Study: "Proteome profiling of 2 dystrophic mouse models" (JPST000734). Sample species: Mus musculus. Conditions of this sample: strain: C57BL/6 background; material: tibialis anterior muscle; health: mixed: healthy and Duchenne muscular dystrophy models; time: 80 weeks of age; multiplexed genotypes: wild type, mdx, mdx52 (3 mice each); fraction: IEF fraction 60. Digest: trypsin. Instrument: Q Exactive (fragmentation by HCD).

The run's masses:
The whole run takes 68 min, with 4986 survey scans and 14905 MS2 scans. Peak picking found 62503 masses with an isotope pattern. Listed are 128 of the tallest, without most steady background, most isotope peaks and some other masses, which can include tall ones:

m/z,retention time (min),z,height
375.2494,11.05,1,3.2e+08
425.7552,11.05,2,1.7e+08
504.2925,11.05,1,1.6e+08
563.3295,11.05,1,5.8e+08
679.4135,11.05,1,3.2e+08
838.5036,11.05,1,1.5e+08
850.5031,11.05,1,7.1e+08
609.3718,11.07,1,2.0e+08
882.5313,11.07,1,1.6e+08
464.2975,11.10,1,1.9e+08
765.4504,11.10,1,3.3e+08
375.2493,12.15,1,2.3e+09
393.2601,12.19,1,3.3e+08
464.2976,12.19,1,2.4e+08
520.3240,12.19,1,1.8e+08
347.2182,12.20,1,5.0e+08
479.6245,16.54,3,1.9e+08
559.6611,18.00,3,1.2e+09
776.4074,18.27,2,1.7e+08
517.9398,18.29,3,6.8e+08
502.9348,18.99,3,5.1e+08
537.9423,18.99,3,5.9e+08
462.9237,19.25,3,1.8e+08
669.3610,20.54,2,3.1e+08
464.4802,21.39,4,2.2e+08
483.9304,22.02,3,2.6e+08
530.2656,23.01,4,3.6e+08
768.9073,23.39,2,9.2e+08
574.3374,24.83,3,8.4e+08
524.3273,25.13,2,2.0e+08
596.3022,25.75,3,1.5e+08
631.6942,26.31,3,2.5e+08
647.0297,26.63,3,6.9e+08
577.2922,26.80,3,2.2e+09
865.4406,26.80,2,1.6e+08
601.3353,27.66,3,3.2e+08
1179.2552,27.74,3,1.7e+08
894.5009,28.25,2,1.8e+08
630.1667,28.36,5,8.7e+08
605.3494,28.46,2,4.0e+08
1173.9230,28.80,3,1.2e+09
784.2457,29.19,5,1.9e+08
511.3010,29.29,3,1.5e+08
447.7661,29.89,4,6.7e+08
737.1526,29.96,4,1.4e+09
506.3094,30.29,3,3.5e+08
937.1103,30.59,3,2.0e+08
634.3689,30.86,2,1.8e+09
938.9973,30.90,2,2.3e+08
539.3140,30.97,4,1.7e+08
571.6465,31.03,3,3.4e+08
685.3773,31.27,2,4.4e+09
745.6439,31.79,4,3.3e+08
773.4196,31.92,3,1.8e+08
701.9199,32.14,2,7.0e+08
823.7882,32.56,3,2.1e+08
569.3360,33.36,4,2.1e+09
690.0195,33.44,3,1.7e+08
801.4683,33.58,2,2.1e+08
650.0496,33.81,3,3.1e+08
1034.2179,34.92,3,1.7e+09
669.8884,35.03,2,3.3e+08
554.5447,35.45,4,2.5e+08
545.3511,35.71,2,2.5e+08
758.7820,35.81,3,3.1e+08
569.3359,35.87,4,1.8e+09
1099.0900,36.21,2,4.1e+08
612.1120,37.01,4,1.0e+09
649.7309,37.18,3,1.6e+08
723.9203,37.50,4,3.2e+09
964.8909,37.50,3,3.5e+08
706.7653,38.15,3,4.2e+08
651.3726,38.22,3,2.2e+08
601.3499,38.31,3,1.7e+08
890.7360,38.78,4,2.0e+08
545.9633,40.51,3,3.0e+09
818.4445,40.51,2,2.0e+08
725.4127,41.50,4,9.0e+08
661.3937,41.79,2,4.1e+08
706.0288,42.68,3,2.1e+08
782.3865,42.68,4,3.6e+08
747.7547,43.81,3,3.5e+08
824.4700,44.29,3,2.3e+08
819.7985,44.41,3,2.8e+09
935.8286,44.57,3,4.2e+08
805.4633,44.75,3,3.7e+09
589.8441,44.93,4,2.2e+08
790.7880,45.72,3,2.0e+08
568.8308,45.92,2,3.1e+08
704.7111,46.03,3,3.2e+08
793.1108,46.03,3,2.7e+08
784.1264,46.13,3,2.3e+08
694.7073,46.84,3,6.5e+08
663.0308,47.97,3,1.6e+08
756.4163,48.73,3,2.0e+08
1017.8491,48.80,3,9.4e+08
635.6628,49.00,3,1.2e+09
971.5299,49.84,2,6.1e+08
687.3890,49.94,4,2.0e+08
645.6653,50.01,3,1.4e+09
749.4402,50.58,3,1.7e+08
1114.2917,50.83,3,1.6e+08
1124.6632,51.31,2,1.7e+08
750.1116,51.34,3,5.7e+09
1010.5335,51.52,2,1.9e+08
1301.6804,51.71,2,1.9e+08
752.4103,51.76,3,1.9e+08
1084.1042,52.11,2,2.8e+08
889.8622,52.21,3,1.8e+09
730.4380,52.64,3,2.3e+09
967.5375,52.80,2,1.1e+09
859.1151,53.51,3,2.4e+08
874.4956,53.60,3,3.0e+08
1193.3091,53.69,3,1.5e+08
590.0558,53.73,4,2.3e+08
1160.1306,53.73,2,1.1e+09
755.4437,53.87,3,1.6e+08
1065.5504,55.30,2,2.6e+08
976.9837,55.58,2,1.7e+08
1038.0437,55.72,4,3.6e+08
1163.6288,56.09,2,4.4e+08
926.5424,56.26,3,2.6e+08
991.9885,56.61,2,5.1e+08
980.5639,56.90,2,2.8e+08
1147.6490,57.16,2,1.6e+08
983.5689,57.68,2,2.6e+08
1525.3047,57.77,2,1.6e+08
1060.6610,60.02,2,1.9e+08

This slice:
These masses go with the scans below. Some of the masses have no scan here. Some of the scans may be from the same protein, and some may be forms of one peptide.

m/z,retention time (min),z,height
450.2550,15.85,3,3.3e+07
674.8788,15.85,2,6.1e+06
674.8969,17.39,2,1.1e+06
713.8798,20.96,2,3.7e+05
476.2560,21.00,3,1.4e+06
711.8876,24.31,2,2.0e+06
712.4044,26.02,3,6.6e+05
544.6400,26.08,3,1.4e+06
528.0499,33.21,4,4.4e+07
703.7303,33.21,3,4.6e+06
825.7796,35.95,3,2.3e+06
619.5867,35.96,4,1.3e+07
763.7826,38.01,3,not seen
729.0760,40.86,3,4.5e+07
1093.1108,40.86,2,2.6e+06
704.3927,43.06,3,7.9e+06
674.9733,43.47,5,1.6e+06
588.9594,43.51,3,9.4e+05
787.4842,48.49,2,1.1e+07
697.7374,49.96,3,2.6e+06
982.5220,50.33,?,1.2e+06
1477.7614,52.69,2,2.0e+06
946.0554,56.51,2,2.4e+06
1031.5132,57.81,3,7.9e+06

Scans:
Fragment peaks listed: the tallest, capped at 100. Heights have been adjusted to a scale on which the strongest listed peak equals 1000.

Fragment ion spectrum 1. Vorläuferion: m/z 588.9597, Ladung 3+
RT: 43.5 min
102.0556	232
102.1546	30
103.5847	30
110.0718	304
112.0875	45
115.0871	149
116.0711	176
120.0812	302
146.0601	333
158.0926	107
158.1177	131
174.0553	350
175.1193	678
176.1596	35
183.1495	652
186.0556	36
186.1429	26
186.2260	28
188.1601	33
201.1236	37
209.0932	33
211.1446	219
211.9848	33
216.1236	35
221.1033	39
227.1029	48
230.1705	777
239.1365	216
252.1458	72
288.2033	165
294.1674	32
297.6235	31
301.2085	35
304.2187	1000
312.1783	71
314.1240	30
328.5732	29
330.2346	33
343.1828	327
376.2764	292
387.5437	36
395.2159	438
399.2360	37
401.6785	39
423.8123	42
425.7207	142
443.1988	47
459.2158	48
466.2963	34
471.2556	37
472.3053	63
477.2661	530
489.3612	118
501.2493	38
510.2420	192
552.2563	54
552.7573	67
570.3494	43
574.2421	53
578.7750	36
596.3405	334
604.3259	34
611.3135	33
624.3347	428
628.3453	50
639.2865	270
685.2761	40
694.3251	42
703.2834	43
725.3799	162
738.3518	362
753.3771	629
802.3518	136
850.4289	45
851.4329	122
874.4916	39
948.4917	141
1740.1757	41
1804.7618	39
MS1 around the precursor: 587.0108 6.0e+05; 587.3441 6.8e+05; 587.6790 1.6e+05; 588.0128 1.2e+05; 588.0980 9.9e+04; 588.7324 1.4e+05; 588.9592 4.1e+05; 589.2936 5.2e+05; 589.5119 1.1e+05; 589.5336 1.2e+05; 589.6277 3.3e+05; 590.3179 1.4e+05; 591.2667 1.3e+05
Shortlist:
1. (tmt)-GW(kyn)FEPIVEDM(ox)HR (prob. 0.90)
What each peak is: {"102.0556": "Imm-E", "110.0718": "Imm-H", "112.0875": "Imm-R-NH3", "120.0812": "Imm-F", "158.0926": "y1-NH3", "175.1193": "y1", "230.1705": "tag ion", "294.1674": "y2-H2O", "312.1783": "y2", "395.2159": "y3-CH4SO", "401.6785": "y6++", "459.2158": "y3", "477.2661": "b2", "510.2420": "y4-CH4SO", "574.2421": "y4", "596.3405": "a3", "624.3347": "b3", "639.2865": "y5-CH4SO", "685.2761": "y5-H2O", "703.2834": "y5", "725.3799": "a4", "738.3518": "y6-CH4SO", "753.3771": "b4", "802.3518": "y6", "850.4289": "b5", "851.4329": "y7-CH4SO", "948.4917": "y8-CH4SO"}

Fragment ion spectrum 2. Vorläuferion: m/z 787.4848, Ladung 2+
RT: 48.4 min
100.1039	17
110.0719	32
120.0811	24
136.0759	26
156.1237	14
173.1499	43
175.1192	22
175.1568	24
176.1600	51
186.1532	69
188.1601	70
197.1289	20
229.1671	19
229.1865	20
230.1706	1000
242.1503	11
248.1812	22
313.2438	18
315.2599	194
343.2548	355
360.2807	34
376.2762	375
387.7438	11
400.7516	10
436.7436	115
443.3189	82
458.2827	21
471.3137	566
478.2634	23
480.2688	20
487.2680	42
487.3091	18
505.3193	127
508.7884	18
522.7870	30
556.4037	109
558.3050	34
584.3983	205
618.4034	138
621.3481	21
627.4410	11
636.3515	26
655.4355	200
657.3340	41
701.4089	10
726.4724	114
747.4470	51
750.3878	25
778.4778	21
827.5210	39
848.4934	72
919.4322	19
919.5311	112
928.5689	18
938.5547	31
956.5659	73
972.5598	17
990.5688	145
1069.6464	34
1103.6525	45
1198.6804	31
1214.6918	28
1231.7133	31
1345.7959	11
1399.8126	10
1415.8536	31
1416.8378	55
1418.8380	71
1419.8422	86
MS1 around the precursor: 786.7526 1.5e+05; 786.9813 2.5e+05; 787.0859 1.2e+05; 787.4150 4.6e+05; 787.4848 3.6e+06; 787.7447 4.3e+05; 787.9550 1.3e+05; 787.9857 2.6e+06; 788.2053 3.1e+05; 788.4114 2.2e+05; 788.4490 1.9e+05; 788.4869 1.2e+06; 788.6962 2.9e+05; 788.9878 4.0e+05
Shortlist:
1. (tmt)-LQIAATELEK(tmt) (prob. 0.99)
What each peak is: {"230.1706": "tag ion", "242.1503": "int(QI)", "315.2599": "a1", "343.2548": "b1", "376.2762": "y1", "443.3189": "a2", "471.3137": "b2", "487.3091": "y2-H2O", "505.3193": "y2", "556.4037": "a3", "584.3983": "b3", "618.4034": "y3", "627.4410": "a4", "655.4355": "b4", "726.4724": "b5", "747.4470": "y4", "778.4778": "precursor-H2O++", "827.5210": "b6", "848.4934": "y5", "919.5311": "y6", "928.5689": "a7", "938.5547": "b7-H2O", "956.5659": "b7", "972.5598": "y7-H2O", "990.5688": "y7", "1069.6464": "b8", "1103.6525": "y8", "1198.6804": "b9", "1214.6918": "y9-NH3", "1231.7133": "y9"}

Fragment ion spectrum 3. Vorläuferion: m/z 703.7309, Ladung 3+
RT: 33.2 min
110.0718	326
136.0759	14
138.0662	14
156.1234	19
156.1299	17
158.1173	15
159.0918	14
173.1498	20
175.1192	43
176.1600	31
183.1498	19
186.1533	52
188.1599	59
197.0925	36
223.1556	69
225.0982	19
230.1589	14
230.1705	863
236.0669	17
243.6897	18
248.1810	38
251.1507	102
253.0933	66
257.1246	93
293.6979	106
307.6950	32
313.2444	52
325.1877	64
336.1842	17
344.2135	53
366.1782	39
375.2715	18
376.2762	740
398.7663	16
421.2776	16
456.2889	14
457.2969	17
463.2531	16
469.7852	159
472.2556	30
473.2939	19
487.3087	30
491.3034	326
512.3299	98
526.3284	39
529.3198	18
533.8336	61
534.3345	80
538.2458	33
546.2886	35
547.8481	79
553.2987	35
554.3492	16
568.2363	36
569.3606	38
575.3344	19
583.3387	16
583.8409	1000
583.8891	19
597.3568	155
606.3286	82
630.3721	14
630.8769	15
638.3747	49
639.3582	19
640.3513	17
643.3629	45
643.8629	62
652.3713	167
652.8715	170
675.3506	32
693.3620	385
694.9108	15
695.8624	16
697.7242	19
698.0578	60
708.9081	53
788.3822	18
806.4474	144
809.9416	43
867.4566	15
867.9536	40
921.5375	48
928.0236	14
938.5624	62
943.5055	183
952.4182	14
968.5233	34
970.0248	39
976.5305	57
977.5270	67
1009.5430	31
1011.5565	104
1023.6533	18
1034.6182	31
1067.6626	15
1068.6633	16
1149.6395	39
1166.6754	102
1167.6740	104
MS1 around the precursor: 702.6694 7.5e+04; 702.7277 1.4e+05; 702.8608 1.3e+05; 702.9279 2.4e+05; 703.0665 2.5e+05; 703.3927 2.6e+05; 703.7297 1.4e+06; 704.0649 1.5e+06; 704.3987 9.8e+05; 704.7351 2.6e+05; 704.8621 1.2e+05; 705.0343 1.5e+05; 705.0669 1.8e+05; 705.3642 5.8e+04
Shortlist:
1. (tmt)-RK(succ)PLNIDHLSDDK(tmt) (prob. 0.90)
What each peak is: {"110.0718": "Imm-H", "223.1556": "int(HL-CO)", "225.0982": "int(DH-CO)", "230.1705": "tag ion", "251.1507": "int(HL)", "253.0933": "int(DH)", "307.6950": "b2++", "325.1877": "int(PLN)", "366.1782": "int(IDH)", "376.2762": "y1", "463.2531": "y6-H2O++", "469.7852": "b5++", "472.2556": "y6++", "473.2939": "y2-H2O", "491.3034": "y2", "526.3284": "b6++", "553.2987": "int(K(succ)PLN)", "583.8409": "b7++", "597.3568": "b2-NH3", "606.3286": "y3", "643.3629": "b8-H2O++", "643.8629": "b8-NH3++", "652.3713": "b8++", "652.8715": "b8++ isotope", "675.3506": "y4-H2O", "693.3620": "y4", "697.7242": "precursor-H2O+++", "698.0578": "precursor-NH3+++", "708.9081": "b9++", "806.4474": "y5", "809.9416": "b11++", "867.4566": "b12++", "921.5375": "b5-NH3", "938.5624": "b5", "943.5055": "y6", "1034.6182": "b6-NH3", "1149.6395": "b7-NH3", "1166.6754": "b7", "1167.6740": "b7 isotope"}

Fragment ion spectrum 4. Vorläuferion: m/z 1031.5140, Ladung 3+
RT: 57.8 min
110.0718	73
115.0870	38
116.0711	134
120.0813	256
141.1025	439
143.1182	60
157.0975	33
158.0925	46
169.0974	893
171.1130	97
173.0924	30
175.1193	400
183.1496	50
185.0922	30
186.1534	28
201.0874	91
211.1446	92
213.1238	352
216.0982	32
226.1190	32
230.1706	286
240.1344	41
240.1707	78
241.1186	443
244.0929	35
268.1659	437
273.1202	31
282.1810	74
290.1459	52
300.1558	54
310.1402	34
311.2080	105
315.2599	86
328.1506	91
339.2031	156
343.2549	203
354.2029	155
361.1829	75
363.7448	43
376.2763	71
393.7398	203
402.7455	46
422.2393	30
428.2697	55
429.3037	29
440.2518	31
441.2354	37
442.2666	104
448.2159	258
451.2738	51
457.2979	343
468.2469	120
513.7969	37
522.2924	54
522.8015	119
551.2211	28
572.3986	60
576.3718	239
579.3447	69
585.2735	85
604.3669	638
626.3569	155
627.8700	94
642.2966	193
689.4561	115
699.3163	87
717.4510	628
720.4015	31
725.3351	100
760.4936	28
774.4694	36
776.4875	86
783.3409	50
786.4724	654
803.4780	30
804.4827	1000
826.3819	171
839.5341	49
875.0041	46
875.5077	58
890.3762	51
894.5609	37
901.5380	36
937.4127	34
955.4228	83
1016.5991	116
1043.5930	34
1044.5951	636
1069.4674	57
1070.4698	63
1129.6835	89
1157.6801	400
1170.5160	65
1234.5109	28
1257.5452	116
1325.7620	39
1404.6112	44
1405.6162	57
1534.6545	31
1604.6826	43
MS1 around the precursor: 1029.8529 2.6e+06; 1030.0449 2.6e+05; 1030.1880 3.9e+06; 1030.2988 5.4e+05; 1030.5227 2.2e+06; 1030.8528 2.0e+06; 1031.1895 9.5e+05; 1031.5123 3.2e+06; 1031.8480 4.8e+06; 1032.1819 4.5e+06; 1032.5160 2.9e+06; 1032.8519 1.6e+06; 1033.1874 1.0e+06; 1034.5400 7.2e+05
Shortlist:
1. (tmt)-LNFLSPE(me)LPAVAEFSTNETM(ox)GHSADR (prob. 0.90)
What each peak is: {"110.0718": "Imm-H", "120.0813": "Imm-F", "141.1025": "int(PA-CO)", "143.1182": "int(AV-CO)", "157.0975": "int(SP-CO)", "158.0925": "y1-NH3", "169.0974": "int(PA)", "171.1130": "int(AV)", "173.0924": "int(AE-CO)", "175.1193": "y1", "183.1496": "int(LP-CO)", "185.0922": "int(SP)", "201.0874": "int(AE)", "211.1446": "int(LP)", "213.1238": "int(PE(me)-CO)", "216.0982": "y4-NH3++", "230.1706": "tag ion", "241.1186": "int(PE(me))", "244.0929": "int(NE)", "268.1659": "int(PAV)", "273.1202": "y2-NH3", "282.1810": "int(LPA)", "290.1459": "y2", "300.1558": "int(VAE)", "310.1402": "int(SPE(me)-H2O)", "315.2599": "a1", "328.1506": "int(SPE(me))", "339.2031": "int(PAVA)", "343.2549": "b1", "354.2029": "int(PE(me)L)", "361.1829": "y3", "429.3037": "a2", "441.2354": "int(LSPE(me))", "448.2159": "y4", "457.2979": "b2", "468.2469": "int(PAVAE)", "522.2924": "int(PE(me)LPA)", "576.3718": "a3", "585.2735": "y5", "604.3669": "b3", "642.2966": "y6", "689.4561": "a4", "717.4510": "b4", "725.3351": "y7-CH4SO", "776.4875": "a5", "786.4724": "b5-H2O", "804.4827": "b5", "826.3819": "y8-CH4SO", "890.3762": "y8", "901.5380": "b6", "955.4228": "y9-CH4SO", "1016.5991": "a7", "1044.5951": "b7", "1069.4674": "y10-CH4SO", "1070.4698": "y10-CH4SO isotope", "1129.6835": "a8", "1157.6801": "b8", "1170.5160": "y11-CH4SO", "1234.5109": "y11", "1257.5452": "y12-CH4SO", "1325.7620": "b10", "1404.6112": "y13-CH4SO", "1405.6162": "y13-CH4SO isotope"}

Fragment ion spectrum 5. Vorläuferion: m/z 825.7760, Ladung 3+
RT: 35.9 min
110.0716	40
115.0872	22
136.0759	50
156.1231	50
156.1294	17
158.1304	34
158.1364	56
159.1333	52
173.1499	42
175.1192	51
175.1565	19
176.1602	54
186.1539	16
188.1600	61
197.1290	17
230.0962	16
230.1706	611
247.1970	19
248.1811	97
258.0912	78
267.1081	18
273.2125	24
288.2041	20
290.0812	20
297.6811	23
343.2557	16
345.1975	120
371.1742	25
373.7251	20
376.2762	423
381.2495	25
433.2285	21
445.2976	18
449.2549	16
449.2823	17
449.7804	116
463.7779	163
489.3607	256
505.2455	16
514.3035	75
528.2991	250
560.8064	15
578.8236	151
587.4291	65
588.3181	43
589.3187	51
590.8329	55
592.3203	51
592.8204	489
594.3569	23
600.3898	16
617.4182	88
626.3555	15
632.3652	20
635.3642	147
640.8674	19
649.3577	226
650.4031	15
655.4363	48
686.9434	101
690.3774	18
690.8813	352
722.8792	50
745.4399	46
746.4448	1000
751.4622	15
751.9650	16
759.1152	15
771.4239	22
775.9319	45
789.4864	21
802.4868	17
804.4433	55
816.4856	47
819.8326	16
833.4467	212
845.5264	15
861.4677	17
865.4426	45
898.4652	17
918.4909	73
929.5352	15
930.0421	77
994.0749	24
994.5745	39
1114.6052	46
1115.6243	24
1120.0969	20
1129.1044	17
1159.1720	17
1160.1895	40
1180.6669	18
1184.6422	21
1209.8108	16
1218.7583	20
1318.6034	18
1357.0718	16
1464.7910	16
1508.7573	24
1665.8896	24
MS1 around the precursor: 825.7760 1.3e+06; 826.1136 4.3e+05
Shortlist:
1. (tmt)-DSK(tmt)HEELM(ox)LGDPC(cam)LK(tmt) (prob. 0.90)
What each peak is: {"110.0716": "Imm-H", "230.0962": "int(PC(cam)-CO)", "230.1706": "tag ion", "258.0912": "int(PC(cam))", "267.1081": "int(HE)", "345.1975": "b1", "371.1742": "int(PC(cam)L)", "373.7251": "y4++", "376.2762": "y1", "445.2976": "int(SK(tmt))", "463.7779": "b4++", "489.3607": "y2", "528.2991": "b5++", "592.8204": "b6++", "632.3652": "y3-NH3", "649.3577": "b7++", "722.8792": "b8++", "746.4448": "y4", "789.4864": "b3", "804.4433": "precursor-CH4SO+++", "861.4677": "y5", "865.4426": "b11++", "918.4909": "y6", "1184.6422": "b6", "1665.8896": "b11-CH4SO"}

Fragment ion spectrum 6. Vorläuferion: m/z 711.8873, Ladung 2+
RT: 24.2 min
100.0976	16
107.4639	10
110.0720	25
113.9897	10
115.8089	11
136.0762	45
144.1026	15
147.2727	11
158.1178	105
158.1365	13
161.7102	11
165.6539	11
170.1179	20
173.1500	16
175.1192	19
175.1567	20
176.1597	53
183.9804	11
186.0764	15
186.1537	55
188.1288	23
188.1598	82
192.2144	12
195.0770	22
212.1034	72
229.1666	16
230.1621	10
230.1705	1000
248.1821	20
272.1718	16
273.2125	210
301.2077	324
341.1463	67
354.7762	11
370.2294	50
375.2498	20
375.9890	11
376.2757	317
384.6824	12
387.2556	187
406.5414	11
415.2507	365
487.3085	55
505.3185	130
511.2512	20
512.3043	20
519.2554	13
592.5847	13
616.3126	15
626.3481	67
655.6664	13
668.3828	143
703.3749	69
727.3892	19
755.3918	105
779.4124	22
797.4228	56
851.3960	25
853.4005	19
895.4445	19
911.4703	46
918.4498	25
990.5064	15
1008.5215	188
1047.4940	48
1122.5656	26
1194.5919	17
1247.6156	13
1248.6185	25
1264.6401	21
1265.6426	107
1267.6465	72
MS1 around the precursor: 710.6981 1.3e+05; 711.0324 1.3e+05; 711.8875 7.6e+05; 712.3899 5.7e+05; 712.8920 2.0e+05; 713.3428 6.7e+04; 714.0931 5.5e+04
Shortlist:
1. (tmt)-ANPNEYEK(tmt) (prob. 0.99)
What each peak is: {"136.0762": "Imm-Y", "212.1034": "int(NP)", "230.1705": "tag ion", "273.2125": "a1", "301.2077": "b1", "341.1463": "int(PNE)", "376.2757": "y1", "387.2556": "a2", "415.2507": "b2", "487.3085": "y2-H2O", "505.3185": "y2", "512.3043": "b3", "626.3481": "b4", "668.3828": "y3", "703.3749": "precursor-NH3++", "755.3918": "b5", "779.4124": "y4-H2O", "797.4228": "y4", "911.4703": "y5", "918.4498": "b6", "990.5064": "y6-H2O", "1008.5215": "y6", "1047.4940": "b7", "1122.5656": "y7"}

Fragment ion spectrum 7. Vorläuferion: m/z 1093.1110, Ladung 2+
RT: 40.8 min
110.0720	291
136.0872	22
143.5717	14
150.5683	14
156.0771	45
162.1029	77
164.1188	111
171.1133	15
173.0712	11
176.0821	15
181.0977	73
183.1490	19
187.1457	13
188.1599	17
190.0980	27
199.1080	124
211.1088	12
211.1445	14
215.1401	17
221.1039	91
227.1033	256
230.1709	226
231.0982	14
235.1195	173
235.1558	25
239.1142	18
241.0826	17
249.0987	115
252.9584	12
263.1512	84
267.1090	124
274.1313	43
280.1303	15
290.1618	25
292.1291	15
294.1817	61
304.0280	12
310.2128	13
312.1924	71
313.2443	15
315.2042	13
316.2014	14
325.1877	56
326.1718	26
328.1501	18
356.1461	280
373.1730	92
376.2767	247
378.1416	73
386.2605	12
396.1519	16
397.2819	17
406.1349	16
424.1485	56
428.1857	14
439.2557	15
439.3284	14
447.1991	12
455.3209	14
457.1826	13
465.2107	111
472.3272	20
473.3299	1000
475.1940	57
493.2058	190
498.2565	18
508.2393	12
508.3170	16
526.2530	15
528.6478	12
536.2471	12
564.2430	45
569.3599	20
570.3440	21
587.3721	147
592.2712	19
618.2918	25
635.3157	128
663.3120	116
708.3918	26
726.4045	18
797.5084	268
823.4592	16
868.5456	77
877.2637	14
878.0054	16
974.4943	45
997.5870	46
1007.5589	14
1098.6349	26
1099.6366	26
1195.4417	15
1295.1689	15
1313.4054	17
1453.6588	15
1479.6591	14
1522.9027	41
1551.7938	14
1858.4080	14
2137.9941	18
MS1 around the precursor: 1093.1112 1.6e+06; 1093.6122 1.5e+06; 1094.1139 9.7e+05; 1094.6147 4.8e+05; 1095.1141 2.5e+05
Shortlist:
1. VAPEEHPTLLTEAPLNPK(tmt) (prob. 0.99)
What each peak is: {"110.0720": "Imm-H", "171.1133": "b2", "230.1709": "tag ion", "294.1817": "int(PTL-H2O)", "312.1924": "int(PTL)", "325.1877": "int(PLN)", "356.1461": "int(PEE)", "376.2767": "y1", "378.1416": "int(EEH-H2O)", "396.1519": "int(EEH)", "455.3209": "y2-H2O", "465.2107": "int(EHPT)", "473.3299": "y2", "493.2058": "int(PEEH)", "498.2565": "a5", "508.2393": "b5-H2O", "526.2530": "b5", "569.3599": "y3-H2O", "570.3440": "y3-NH3", "587.3721": "y3", "635.3157": "a6", "663.3120": "b6", "797.5084": "y5", "868.5456": "y6", "974.4943": "b9", "997.5870": "y7", "1098.6349": "y8", "1099.6366": "y8 isotope", "1522.9027": "y12"}

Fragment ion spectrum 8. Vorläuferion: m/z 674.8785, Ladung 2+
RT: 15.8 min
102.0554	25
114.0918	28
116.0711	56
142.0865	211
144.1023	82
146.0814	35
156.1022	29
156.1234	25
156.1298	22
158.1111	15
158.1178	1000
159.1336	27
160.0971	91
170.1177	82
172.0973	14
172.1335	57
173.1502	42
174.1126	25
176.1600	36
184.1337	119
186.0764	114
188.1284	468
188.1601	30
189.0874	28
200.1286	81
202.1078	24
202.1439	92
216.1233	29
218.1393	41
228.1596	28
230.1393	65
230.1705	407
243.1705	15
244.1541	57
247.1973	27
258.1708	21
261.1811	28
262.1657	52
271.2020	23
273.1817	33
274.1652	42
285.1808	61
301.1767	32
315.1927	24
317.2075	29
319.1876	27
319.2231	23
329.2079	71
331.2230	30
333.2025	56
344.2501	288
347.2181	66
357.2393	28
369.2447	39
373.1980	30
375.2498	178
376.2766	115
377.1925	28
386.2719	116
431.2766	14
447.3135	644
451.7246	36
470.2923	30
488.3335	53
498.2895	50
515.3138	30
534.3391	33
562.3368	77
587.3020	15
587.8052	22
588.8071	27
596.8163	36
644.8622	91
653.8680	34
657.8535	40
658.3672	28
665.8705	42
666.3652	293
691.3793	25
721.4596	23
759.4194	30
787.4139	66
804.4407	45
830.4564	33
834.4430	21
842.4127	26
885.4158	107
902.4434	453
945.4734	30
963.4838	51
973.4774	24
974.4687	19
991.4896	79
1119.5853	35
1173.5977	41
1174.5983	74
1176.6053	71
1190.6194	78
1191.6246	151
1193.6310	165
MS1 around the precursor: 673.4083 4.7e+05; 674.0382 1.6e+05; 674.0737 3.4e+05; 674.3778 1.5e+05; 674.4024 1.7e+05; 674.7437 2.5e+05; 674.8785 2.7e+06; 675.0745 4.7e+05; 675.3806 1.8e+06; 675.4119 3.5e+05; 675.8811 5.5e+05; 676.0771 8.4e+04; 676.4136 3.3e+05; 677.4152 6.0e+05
Shortlist:
1. (tmt)-REE(me)EDAK(tmt) (prob. 0.90)
What each peak is: {"102.0554": "Imm-E", "230.1705": "tag ion", "376.2766": "y1", "386.2719": "b1", "447.3135": "y2", "451.7246": "b5++", "498.2895": "b2-NH3", "515.3138": "b2", "562.3368": "y3", "658.3672": "b3", "665.8705": "precursor-H2O++", "666.3652": "precursor-NH3++", "691.3793": "y4", "759.4194": "a4", "787.4139": "b4", "834.4430": "y5", "885.4158": "b5-NH3", "902.4434": "b5", "945.4734": "y6-H2O", "963.4838": "y6", "973.4774": "b6"}

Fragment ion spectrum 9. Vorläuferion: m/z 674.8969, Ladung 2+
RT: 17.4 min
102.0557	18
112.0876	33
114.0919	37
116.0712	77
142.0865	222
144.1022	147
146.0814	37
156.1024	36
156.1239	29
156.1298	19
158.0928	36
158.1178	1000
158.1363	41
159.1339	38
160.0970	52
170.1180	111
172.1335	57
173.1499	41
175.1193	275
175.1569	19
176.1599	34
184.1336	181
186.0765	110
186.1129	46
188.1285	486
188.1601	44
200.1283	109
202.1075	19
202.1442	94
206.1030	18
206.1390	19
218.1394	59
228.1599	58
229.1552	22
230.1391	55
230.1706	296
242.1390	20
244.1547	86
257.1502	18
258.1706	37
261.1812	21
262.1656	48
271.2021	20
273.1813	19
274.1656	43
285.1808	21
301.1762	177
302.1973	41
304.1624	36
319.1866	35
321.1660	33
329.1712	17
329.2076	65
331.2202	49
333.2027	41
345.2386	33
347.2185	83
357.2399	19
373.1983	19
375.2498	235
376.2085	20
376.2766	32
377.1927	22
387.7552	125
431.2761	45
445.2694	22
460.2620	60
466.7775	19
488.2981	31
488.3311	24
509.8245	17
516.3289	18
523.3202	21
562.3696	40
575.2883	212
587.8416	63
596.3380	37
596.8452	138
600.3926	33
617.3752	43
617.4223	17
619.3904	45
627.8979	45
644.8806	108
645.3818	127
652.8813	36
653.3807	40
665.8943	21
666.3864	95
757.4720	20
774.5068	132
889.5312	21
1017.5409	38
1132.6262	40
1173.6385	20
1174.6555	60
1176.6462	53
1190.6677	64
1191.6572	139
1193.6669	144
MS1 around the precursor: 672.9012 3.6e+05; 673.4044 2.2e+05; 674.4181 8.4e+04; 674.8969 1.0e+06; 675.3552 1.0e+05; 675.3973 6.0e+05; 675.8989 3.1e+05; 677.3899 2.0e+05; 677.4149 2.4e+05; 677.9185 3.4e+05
Shortlist:
1. (tmt)-TEDK(tmt)IER (prob. 0.95)
What each peak is: {"102.0557": "Imm-E", "112.0876": "Imm-R-NH3", "158.0928": "y1-NH3", "175.1193": "y1", "230.1706": "tag ion", "304.1624": "y2", "331.2202": "b1", "387.7552": "y4++", "445.2694": "y5++", "460.2620": "b2", "466.7775": "b4++", "523.3202": "b5++", "575.2883": "b3", "587.8416": "b6++", "665.8943": "precursor-H2O++", "666.3864": "precursor-NH3++", "757.4720": "y4-NH3", "774.5068": "y4", "889.5312": "y5"}

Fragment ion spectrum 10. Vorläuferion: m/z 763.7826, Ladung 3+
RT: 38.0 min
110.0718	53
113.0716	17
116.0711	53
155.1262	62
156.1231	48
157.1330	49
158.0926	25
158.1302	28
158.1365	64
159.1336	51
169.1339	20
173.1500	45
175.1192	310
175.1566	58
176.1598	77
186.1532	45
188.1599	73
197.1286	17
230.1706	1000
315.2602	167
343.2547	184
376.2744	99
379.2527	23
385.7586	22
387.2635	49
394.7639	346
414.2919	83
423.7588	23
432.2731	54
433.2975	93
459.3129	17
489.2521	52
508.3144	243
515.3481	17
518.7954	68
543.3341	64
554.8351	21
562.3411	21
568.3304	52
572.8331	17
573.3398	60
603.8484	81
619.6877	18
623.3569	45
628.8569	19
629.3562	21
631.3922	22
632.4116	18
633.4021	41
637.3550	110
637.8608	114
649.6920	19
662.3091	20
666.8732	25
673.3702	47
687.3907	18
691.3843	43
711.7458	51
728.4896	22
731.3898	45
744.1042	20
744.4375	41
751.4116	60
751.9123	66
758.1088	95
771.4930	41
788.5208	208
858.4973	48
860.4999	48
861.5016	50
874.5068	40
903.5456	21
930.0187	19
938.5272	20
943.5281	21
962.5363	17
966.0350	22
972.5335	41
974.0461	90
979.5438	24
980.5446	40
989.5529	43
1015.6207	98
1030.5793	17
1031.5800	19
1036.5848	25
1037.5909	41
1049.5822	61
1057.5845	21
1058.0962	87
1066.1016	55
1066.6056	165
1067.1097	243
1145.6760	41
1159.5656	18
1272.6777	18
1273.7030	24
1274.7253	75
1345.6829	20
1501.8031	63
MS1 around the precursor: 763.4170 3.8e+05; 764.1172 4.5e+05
Shortlist:
1. (tmt)-IAEK(tmt)DEEIEQ(deam)LK(tmt)R (prob. 0.95)
What each peak is: {"158.0926": "y1-NH3", "175.1192": "y1", "230.1706": "tag ion", "315.2602": "a1", "343.2547": "b1", "414.2919": "b2", "508.3144": "b5++", "543.3341": "b3", "572.8331": "b6++", "573.3398": "y7++", "628.8569": "y8-H2O++", "629.3562": "y8-H2O++ isotope", "637.3550": "b7++", "637.8608": "y8++", "673.3702": "int(AEK(tmt)D)", "758.1088": "precursor-NH3+++", "903.5456": "y5", "930.0187": "y11-NH3++", "938.5272": "y11++", "974.0461": "y12++", "1015.6207": "b5", "1145.6760": "y7", "1273.7030": "b7", "1274.7253": "y8"}

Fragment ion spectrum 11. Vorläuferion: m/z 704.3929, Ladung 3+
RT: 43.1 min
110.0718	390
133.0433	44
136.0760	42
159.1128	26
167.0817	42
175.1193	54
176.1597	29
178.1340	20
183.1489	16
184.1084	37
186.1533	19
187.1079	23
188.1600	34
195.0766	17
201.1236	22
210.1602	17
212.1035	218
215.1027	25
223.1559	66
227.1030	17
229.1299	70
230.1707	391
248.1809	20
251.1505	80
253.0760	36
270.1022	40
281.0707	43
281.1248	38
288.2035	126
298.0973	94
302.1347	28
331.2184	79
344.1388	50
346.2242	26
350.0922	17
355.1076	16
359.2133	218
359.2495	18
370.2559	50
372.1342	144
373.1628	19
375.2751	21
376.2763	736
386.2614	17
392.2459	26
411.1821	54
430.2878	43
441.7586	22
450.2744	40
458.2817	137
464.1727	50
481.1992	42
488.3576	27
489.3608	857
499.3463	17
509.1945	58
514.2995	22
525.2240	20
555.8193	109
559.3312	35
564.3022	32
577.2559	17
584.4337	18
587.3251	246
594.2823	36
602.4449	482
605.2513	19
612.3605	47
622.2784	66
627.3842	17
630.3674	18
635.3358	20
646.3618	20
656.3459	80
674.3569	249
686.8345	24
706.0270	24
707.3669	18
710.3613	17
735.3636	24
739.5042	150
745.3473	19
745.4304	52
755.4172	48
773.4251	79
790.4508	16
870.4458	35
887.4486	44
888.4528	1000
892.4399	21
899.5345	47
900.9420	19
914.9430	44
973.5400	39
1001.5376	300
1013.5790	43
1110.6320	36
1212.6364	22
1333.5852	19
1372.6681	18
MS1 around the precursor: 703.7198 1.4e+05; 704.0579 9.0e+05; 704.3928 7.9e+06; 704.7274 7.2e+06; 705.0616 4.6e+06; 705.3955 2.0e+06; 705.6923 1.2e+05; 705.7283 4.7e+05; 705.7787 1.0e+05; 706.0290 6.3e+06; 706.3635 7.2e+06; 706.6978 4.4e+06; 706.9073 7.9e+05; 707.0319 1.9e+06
Shortlist:
1. (tmt)-EVESVDLPNC(cam)HLIK(tmt) (prob. 0.99)
What each peak is: {"110.0718": "Imm-H", "133.0433": "Imm-C(cam)", "159.1128": "int(SV-CO)", "184.1084": "int(PN-CO)", "187.1079": "int(SV)", "212.1035": "int(PN)", "215.1027": "int(VD)", "223.1559": "int(HL-CO)", "230.1707": "tag ion", "251.1505": "int(HL)", "270.1022": "int(C(cam)H-CO)", "298.0973": "int(C(cam)H)", "302.1347": "int(SVD)", "331.2184": "a1", "359.2133": "b1", "359.2495": "y1-NH3", "370.2559": "y4++", "372.1342": "int(PNC(cam))", "376.2763": "y1", "411.1821": "int(C(cam)HL)", "430.2878": "a2", "441.7586": "y5-NH3++", "450.2744": "y5++", "458.2817": "b2", "489.3608": "y2", "509.1945": "int(PNC(cam)H)", "525.2240": "int(NC(cam)HL)", "555.8193": "y7++", "559.3312": "a3", "584.4337": "y3-H2O", "587.3251": "b3", "602.4449": "y3", "612.3605": "y8++", "622.2784": "int(PNC(cam)HL)", "646.3618": "a4", "656.3459": "b4-H2O", "674.3569": "b4", "735.3636": "int(PNC(cam)HLI)", "739.5042": "y4", "745.4304": "a5", "755.4172": "b5-H2O", "773.4251": "b5", "870.4458": "b6-H2O", "888.4528": "b6", "899.5345": "y5", "973.5400": "a7", "1001.5376": "b7", "1013.5790": "y6", "1110.6320": "y7", "1212.6364": "b9", "1372.6681": "b10"}

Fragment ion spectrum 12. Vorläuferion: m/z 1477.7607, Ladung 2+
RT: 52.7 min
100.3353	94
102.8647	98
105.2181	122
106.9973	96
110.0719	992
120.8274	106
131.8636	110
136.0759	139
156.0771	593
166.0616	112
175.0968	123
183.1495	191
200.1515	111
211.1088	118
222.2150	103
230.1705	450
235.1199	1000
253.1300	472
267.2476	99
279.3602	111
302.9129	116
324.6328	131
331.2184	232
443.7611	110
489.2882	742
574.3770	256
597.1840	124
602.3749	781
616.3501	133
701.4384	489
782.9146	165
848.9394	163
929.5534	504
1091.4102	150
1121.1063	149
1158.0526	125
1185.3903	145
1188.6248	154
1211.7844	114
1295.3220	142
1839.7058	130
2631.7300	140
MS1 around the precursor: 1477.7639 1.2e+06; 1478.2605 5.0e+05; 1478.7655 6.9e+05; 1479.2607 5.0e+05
Shortlist:
1. (tmt)-TTGIVLDSGDGVTHNVPIYEGYALPH (prob. 0.90)
What each peak is: {"110.0719": "Imm-H", "136.0759": "Imm-Y", "156.0771": "y1", "230.1705": "tag ion", "235.1199": "y2-H2O", "253.1300": "y2", "331.2184": "b1", "489.2882": "b3", "574.3770": "a4", "602.3749": "b4", "701.4384": "b5", "782.9146": "b14-H2O++", "848.9394": "b15++", "929.5534": "b7", "1188.6248": "b10"}

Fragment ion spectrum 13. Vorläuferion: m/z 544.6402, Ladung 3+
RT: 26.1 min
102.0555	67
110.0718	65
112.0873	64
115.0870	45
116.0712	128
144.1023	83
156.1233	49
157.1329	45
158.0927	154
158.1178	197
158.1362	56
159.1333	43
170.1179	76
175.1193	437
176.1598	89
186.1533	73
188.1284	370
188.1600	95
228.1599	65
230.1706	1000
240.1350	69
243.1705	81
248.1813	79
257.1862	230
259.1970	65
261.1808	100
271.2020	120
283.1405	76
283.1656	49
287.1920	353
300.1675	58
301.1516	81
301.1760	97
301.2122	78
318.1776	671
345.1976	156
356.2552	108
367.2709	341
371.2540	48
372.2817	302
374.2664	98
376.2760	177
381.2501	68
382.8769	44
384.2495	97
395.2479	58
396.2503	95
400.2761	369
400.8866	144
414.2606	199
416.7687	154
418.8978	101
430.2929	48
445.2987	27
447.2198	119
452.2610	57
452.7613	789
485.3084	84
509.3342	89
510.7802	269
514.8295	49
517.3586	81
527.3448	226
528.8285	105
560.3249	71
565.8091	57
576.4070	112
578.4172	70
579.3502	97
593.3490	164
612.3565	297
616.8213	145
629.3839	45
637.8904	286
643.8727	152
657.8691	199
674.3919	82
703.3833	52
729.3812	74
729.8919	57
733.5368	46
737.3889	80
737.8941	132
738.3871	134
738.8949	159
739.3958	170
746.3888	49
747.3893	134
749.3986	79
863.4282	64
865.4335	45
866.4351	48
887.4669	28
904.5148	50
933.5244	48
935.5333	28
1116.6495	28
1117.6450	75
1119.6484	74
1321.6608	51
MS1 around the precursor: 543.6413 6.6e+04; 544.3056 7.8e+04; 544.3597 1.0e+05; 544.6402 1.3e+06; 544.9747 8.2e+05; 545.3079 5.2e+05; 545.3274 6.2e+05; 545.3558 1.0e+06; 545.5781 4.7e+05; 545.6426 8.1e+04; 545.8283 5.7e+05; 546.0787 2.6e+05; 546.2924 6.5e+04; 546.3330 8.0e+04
Shortlist:
1. (tmt)-GLPDK(tmt)SEEE(me)R (prob. 0.90)
What each peak is: {"102.0555": "Imm-E", "112.0873": "Imm-R-NH3", "158.0927": "y1-NH3", "175.1193": "y1", "230.1706": "tag ion", "259.1970": "a1", "287.1920": "b1", "300.1675": "y2-H2O", "301.1516": "y2-NH3", "318.1776": "y2", "372.2817": "a2", "400.2761": "b2", "447.2198": "y3", "485.3084": "b5++", "510.7802": "y6++", "528.8285": "b6++", "560.3249": "int(DK(tmt)S)", "593.3490": "b7++", "612.3565": "b4", "616.8213": "y8++", "657.8691": "b8++", "703.3833": "int(K(tmt)SEE)"}

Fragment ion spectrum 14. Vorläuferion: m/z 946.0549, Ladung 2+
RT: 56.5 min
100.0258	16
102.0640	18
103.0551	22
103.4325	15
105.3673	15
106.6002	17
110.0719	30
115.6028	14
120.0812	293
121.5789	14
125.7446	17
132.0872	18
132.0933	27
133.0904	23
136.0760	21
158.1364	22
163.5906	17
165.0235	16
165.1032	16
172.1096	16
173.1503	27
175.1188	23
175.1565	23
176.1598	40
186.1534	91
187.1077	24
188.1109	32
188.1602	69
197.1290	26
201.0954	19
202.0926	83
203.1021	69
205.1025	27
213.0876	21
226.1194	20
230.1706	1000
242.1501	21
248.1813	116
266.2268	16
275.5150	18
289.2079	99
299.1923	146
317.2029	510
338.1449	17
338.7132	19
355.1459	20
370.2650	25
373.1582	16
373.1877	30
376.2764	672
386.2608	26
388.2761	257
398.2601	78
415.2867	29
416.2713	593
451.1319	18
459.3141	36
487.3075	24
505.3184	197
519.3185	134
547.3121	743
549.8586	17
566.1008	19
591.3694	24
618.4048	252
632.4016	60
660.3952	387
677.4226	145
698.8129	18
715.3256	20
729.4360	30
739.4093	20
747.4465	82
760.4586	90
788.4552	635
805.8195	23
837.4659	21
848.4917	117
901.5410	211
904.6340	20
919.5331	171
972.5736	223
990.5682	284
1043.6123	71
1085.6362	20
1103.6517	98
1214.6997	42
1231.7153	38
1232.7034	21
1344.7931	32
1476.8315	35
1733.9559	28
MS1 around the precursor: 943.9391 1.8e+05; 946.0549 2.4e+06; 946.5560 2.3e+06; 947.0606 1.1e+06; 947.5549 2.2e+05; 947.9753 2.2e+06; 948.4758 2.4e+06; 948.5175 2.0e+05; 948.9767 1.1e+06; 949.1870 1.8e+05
Against scan 2, the neutral mass is about 317.14 Da heavier. Shared peaks include scan 2's y2, y3, y4, y5, y6, y7, y8 and y9. Moved by the same mass: that scan's b1 to 660.3952 (b4 here), b2 to 788.4552 (b5 here), b3 to 901.5410 (b6 here), b4 to 972.5736 (b7 here), b5 to 1043.6123 (b8 here).
Shortlist:
1. (tmt)-SVMLQIAATELEK(tmt) (prob. 0.99)
What each peak is: {"230.1706": "tag ion", "242.1501": "int(LQ)", "289.2079": "a1", "317.2029": "b1", "376.2764": "y1", "388.2761": "a2", "398.2601": "b2-H2O", "416.2713": "b2", "487.3075": "y2-H2O", "505.3184": "y2", "519.3185": "a3", "547.3121": "b3", "618.4048": "y3", "632.4016": "a4", "660.3952": "b4", "729.4360": "y4-H2O", "747.4465": "y4", "760.4586": "a5", "788.4552": "b5", "848.4917": "y5", "901.5410": "b6", "919.5331": "y6", "972.5736": "b7", "990.5682": "y7", "1043.6123": "b8", "1085.6362": "y8-H2O", "1103.6517": "y8", "1231.7153": "y9", "1344.7931": "y10"}

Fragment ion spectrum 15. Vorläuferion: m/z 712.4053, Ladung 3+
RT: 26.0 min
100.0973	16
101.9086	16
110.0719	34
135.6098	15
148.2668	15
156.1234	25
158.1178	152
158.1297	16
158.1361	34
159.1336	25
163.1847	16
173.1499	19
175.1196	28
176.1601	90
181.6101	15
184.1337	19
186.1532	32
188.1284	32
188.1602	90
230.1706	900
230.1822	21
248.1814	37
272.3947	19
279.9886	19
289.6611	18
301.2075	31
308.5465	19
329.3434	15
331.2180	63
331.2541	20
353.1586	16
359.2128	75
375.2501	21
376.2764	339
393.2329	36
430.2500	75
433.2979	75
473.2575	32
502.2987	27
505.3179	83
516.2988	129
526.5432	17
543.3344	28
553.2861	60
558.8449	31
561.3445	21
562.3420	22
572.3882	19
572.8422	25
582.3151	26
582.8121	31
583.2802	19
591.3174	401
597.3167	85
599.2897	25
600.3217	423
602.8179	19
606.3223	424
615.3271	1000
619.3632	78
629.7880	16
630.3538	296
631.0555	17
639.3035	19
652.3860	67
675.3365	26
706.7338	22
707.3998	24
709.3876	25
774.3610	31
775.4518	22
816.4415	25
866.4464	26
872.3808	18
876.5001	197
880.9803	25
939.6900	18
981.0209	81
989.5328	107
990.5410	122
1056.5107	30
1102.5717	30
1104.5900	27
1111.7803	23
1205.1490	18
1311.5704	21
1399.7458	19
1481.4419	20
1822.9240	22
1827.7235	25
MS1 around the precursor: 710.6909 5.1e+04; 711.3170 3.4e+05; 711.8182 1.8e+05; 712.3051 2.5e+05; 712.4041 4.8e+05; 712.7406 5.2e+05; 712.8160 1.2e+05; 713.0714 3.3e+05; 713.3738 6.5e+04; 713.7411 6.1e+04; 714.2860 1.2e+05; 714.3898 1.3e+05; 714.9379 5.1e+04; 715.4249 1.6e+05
Shortlist:
1. (tmt)-ENSNK(tmt)IDTGVNEK(tmt) (prob. 0.99)
What each peak is: {"230.1706": "tag ion", "331.2180": "a1", "359.2128": "b1", "376.2764": "y1", "473.2575": "b2", "505.3179": "y2", "516.2988": "b5++", "572.8422": "b6++", "619.3632": "y3", "630.3538": "b7++", "706.7338": "precursor-NH3+++", "709.3876": "b9++", "775.4518": "y5", "876.5001": "y6"}

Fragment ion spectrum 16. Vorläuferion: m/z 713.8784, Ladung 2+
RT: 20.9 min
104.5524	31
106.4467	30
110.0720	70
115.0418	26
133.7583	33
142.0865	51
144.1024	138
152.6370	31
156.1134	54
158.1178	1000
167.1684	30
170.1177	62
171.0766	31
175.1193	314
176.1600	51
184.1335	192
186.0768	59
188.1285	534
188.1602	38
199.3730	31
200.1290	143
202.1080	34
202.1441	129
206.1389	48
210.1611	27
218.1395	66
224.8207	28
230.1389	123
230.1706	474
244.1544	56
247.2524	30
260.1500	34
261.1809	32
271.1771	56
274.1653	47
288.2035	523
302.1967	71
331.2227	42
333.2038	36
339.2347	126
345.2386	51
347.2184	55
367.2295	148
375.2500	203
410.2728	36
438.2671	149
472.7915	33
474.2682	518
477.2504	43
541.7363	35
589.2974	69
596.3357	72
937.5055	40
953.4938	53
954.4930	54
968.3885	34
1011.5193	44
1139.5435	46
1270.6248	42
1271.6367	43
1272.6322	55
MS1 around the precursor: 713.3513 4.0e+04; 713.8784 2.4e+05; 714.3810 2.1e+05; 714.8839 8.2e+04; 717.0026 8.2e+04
Shortlist:
1. (tmt)-HATGIEDGELR (prob. 0.99)
What each peak is: {"110.0720": "Imm-H", "175.1193": "y1", "230.1706": "tag ion", "271.1771": "y2-NH3", "288.2035": "y2", "339.2347": "a1", "367.2295": "b1", "410.2728": "a2", "438.2671": "b2", "474.2682": "y4", "477.2504": "b7++", "589.2974": "y5", "596.3357": "b4", "953.4938": "b7", "954.4930": "b7 isotope"}

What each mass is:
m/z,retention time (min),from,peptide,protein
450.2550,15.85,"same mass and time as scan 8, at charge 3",(tmt)-REE(me)EDAK(tmt),Tnnt3
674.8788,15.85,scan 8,(tmt)-REE(me)EDAK(tmt),Tnnt3
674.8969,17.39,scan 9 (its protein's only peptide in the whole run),(tmt)-TEDK(tmt)IER,Fam120c (rests on one peptide)
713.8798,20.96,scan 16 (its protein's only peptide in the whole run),(tmt)-HATGIEDGELR,Cul4b (rests on one peptide)
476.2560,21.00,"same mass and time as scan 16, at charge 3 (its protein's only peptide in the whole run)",(tmt)-HATGIEDGELR,Cul4b (rests on one peptide)
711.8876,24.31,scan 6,(tmt)-ANPNEYEK(tmt),Mybpc1
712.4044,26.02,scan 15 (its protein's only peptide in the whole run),(tmt)-ENSNK(tmt)IDTGVNEK(tmt),Pcm1 (rests on one peptide)
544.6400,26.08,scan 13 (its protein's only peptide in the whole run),(tmt)-GLPDK(tmt)SEEE(me)R,Cacna1s (rests on one peptide)
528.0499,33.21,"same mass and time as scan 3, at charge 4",(tmt)-RK(succ)PLNIDHLSDDK(tmt),Tnnt3
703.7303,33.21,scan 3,(tmt)-RK(succ)PLNIDHLSDDK(tmt),Tnnt3
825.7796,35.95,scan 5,(tmt)-DSK(tmt)HEELM(ox)LGDPC(cam)LK(tmt),Eprs1
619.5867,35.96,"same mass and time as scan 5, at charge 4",(tmt)-DSK(tmt)HEELM(ox)LGDPC(cam)LK(tmt),Eprs1
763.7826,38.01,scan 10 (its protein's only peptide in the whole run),(tmt)-IAEK(tmt)DEEIEQ(deam)LK(tmt)R,Myh3 (rests on one peptide)
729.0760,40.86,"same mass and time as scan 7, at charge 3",VAPEEHPTLLTEAPLNPK(tmt),Acta1 (or a close relative)
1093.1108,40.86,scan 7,VAPEEHPTLLTEAPLNPK(tmt),Acta1 (or a close relative)
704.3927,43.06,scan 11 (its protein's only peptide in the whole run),(tmt)-EVESVDLPNC(cam)HLIK(tmt),Pon2 (rests on one peptide)
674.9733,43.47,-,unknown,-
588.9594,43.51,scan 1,(tmt)-GW(kyn)FEPIVEDM(ox)HR,Apoe
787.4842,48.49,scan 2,(tmt)-LQIAATELEK(tmt),Tnni2
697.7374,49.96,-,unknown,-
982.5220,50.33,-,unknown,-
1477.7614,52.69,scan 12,(tmt)-TTGIVLDSGDGVTHNVPIYEGYALPH,Acta1 (or a close relative)
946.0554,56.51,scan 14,(tmt)-SVMLQIAATELEK(tmt),Tnni2
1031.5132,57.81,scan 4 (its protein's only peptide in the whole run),(tmt)-LNFLSPE(me)LPAVAEFSTNETM(ox)GHSADR,Hadhb (rests on one peptide)

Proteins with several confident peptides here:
- Scans 2 and 14: 2 peptides of Troponin I, fast skeletal muscle (Tnni2, P13412). These scans cover residues 20-32 of its 182 residues.
- Scans 3 and 8: 2 peptides of Troponin T, fast skeletal muscle (Tnnt3, Q9QZ47). These scans cover residues 142-148 and 197-209 of its 272 residues.
- Scans 7 and 12: 2 peptides of Actin, alpha skeletal muscle (Acta1, P68134). These scans cover residues 98-115 and 150-175 of its 377 residues. Each could also come from a close relative.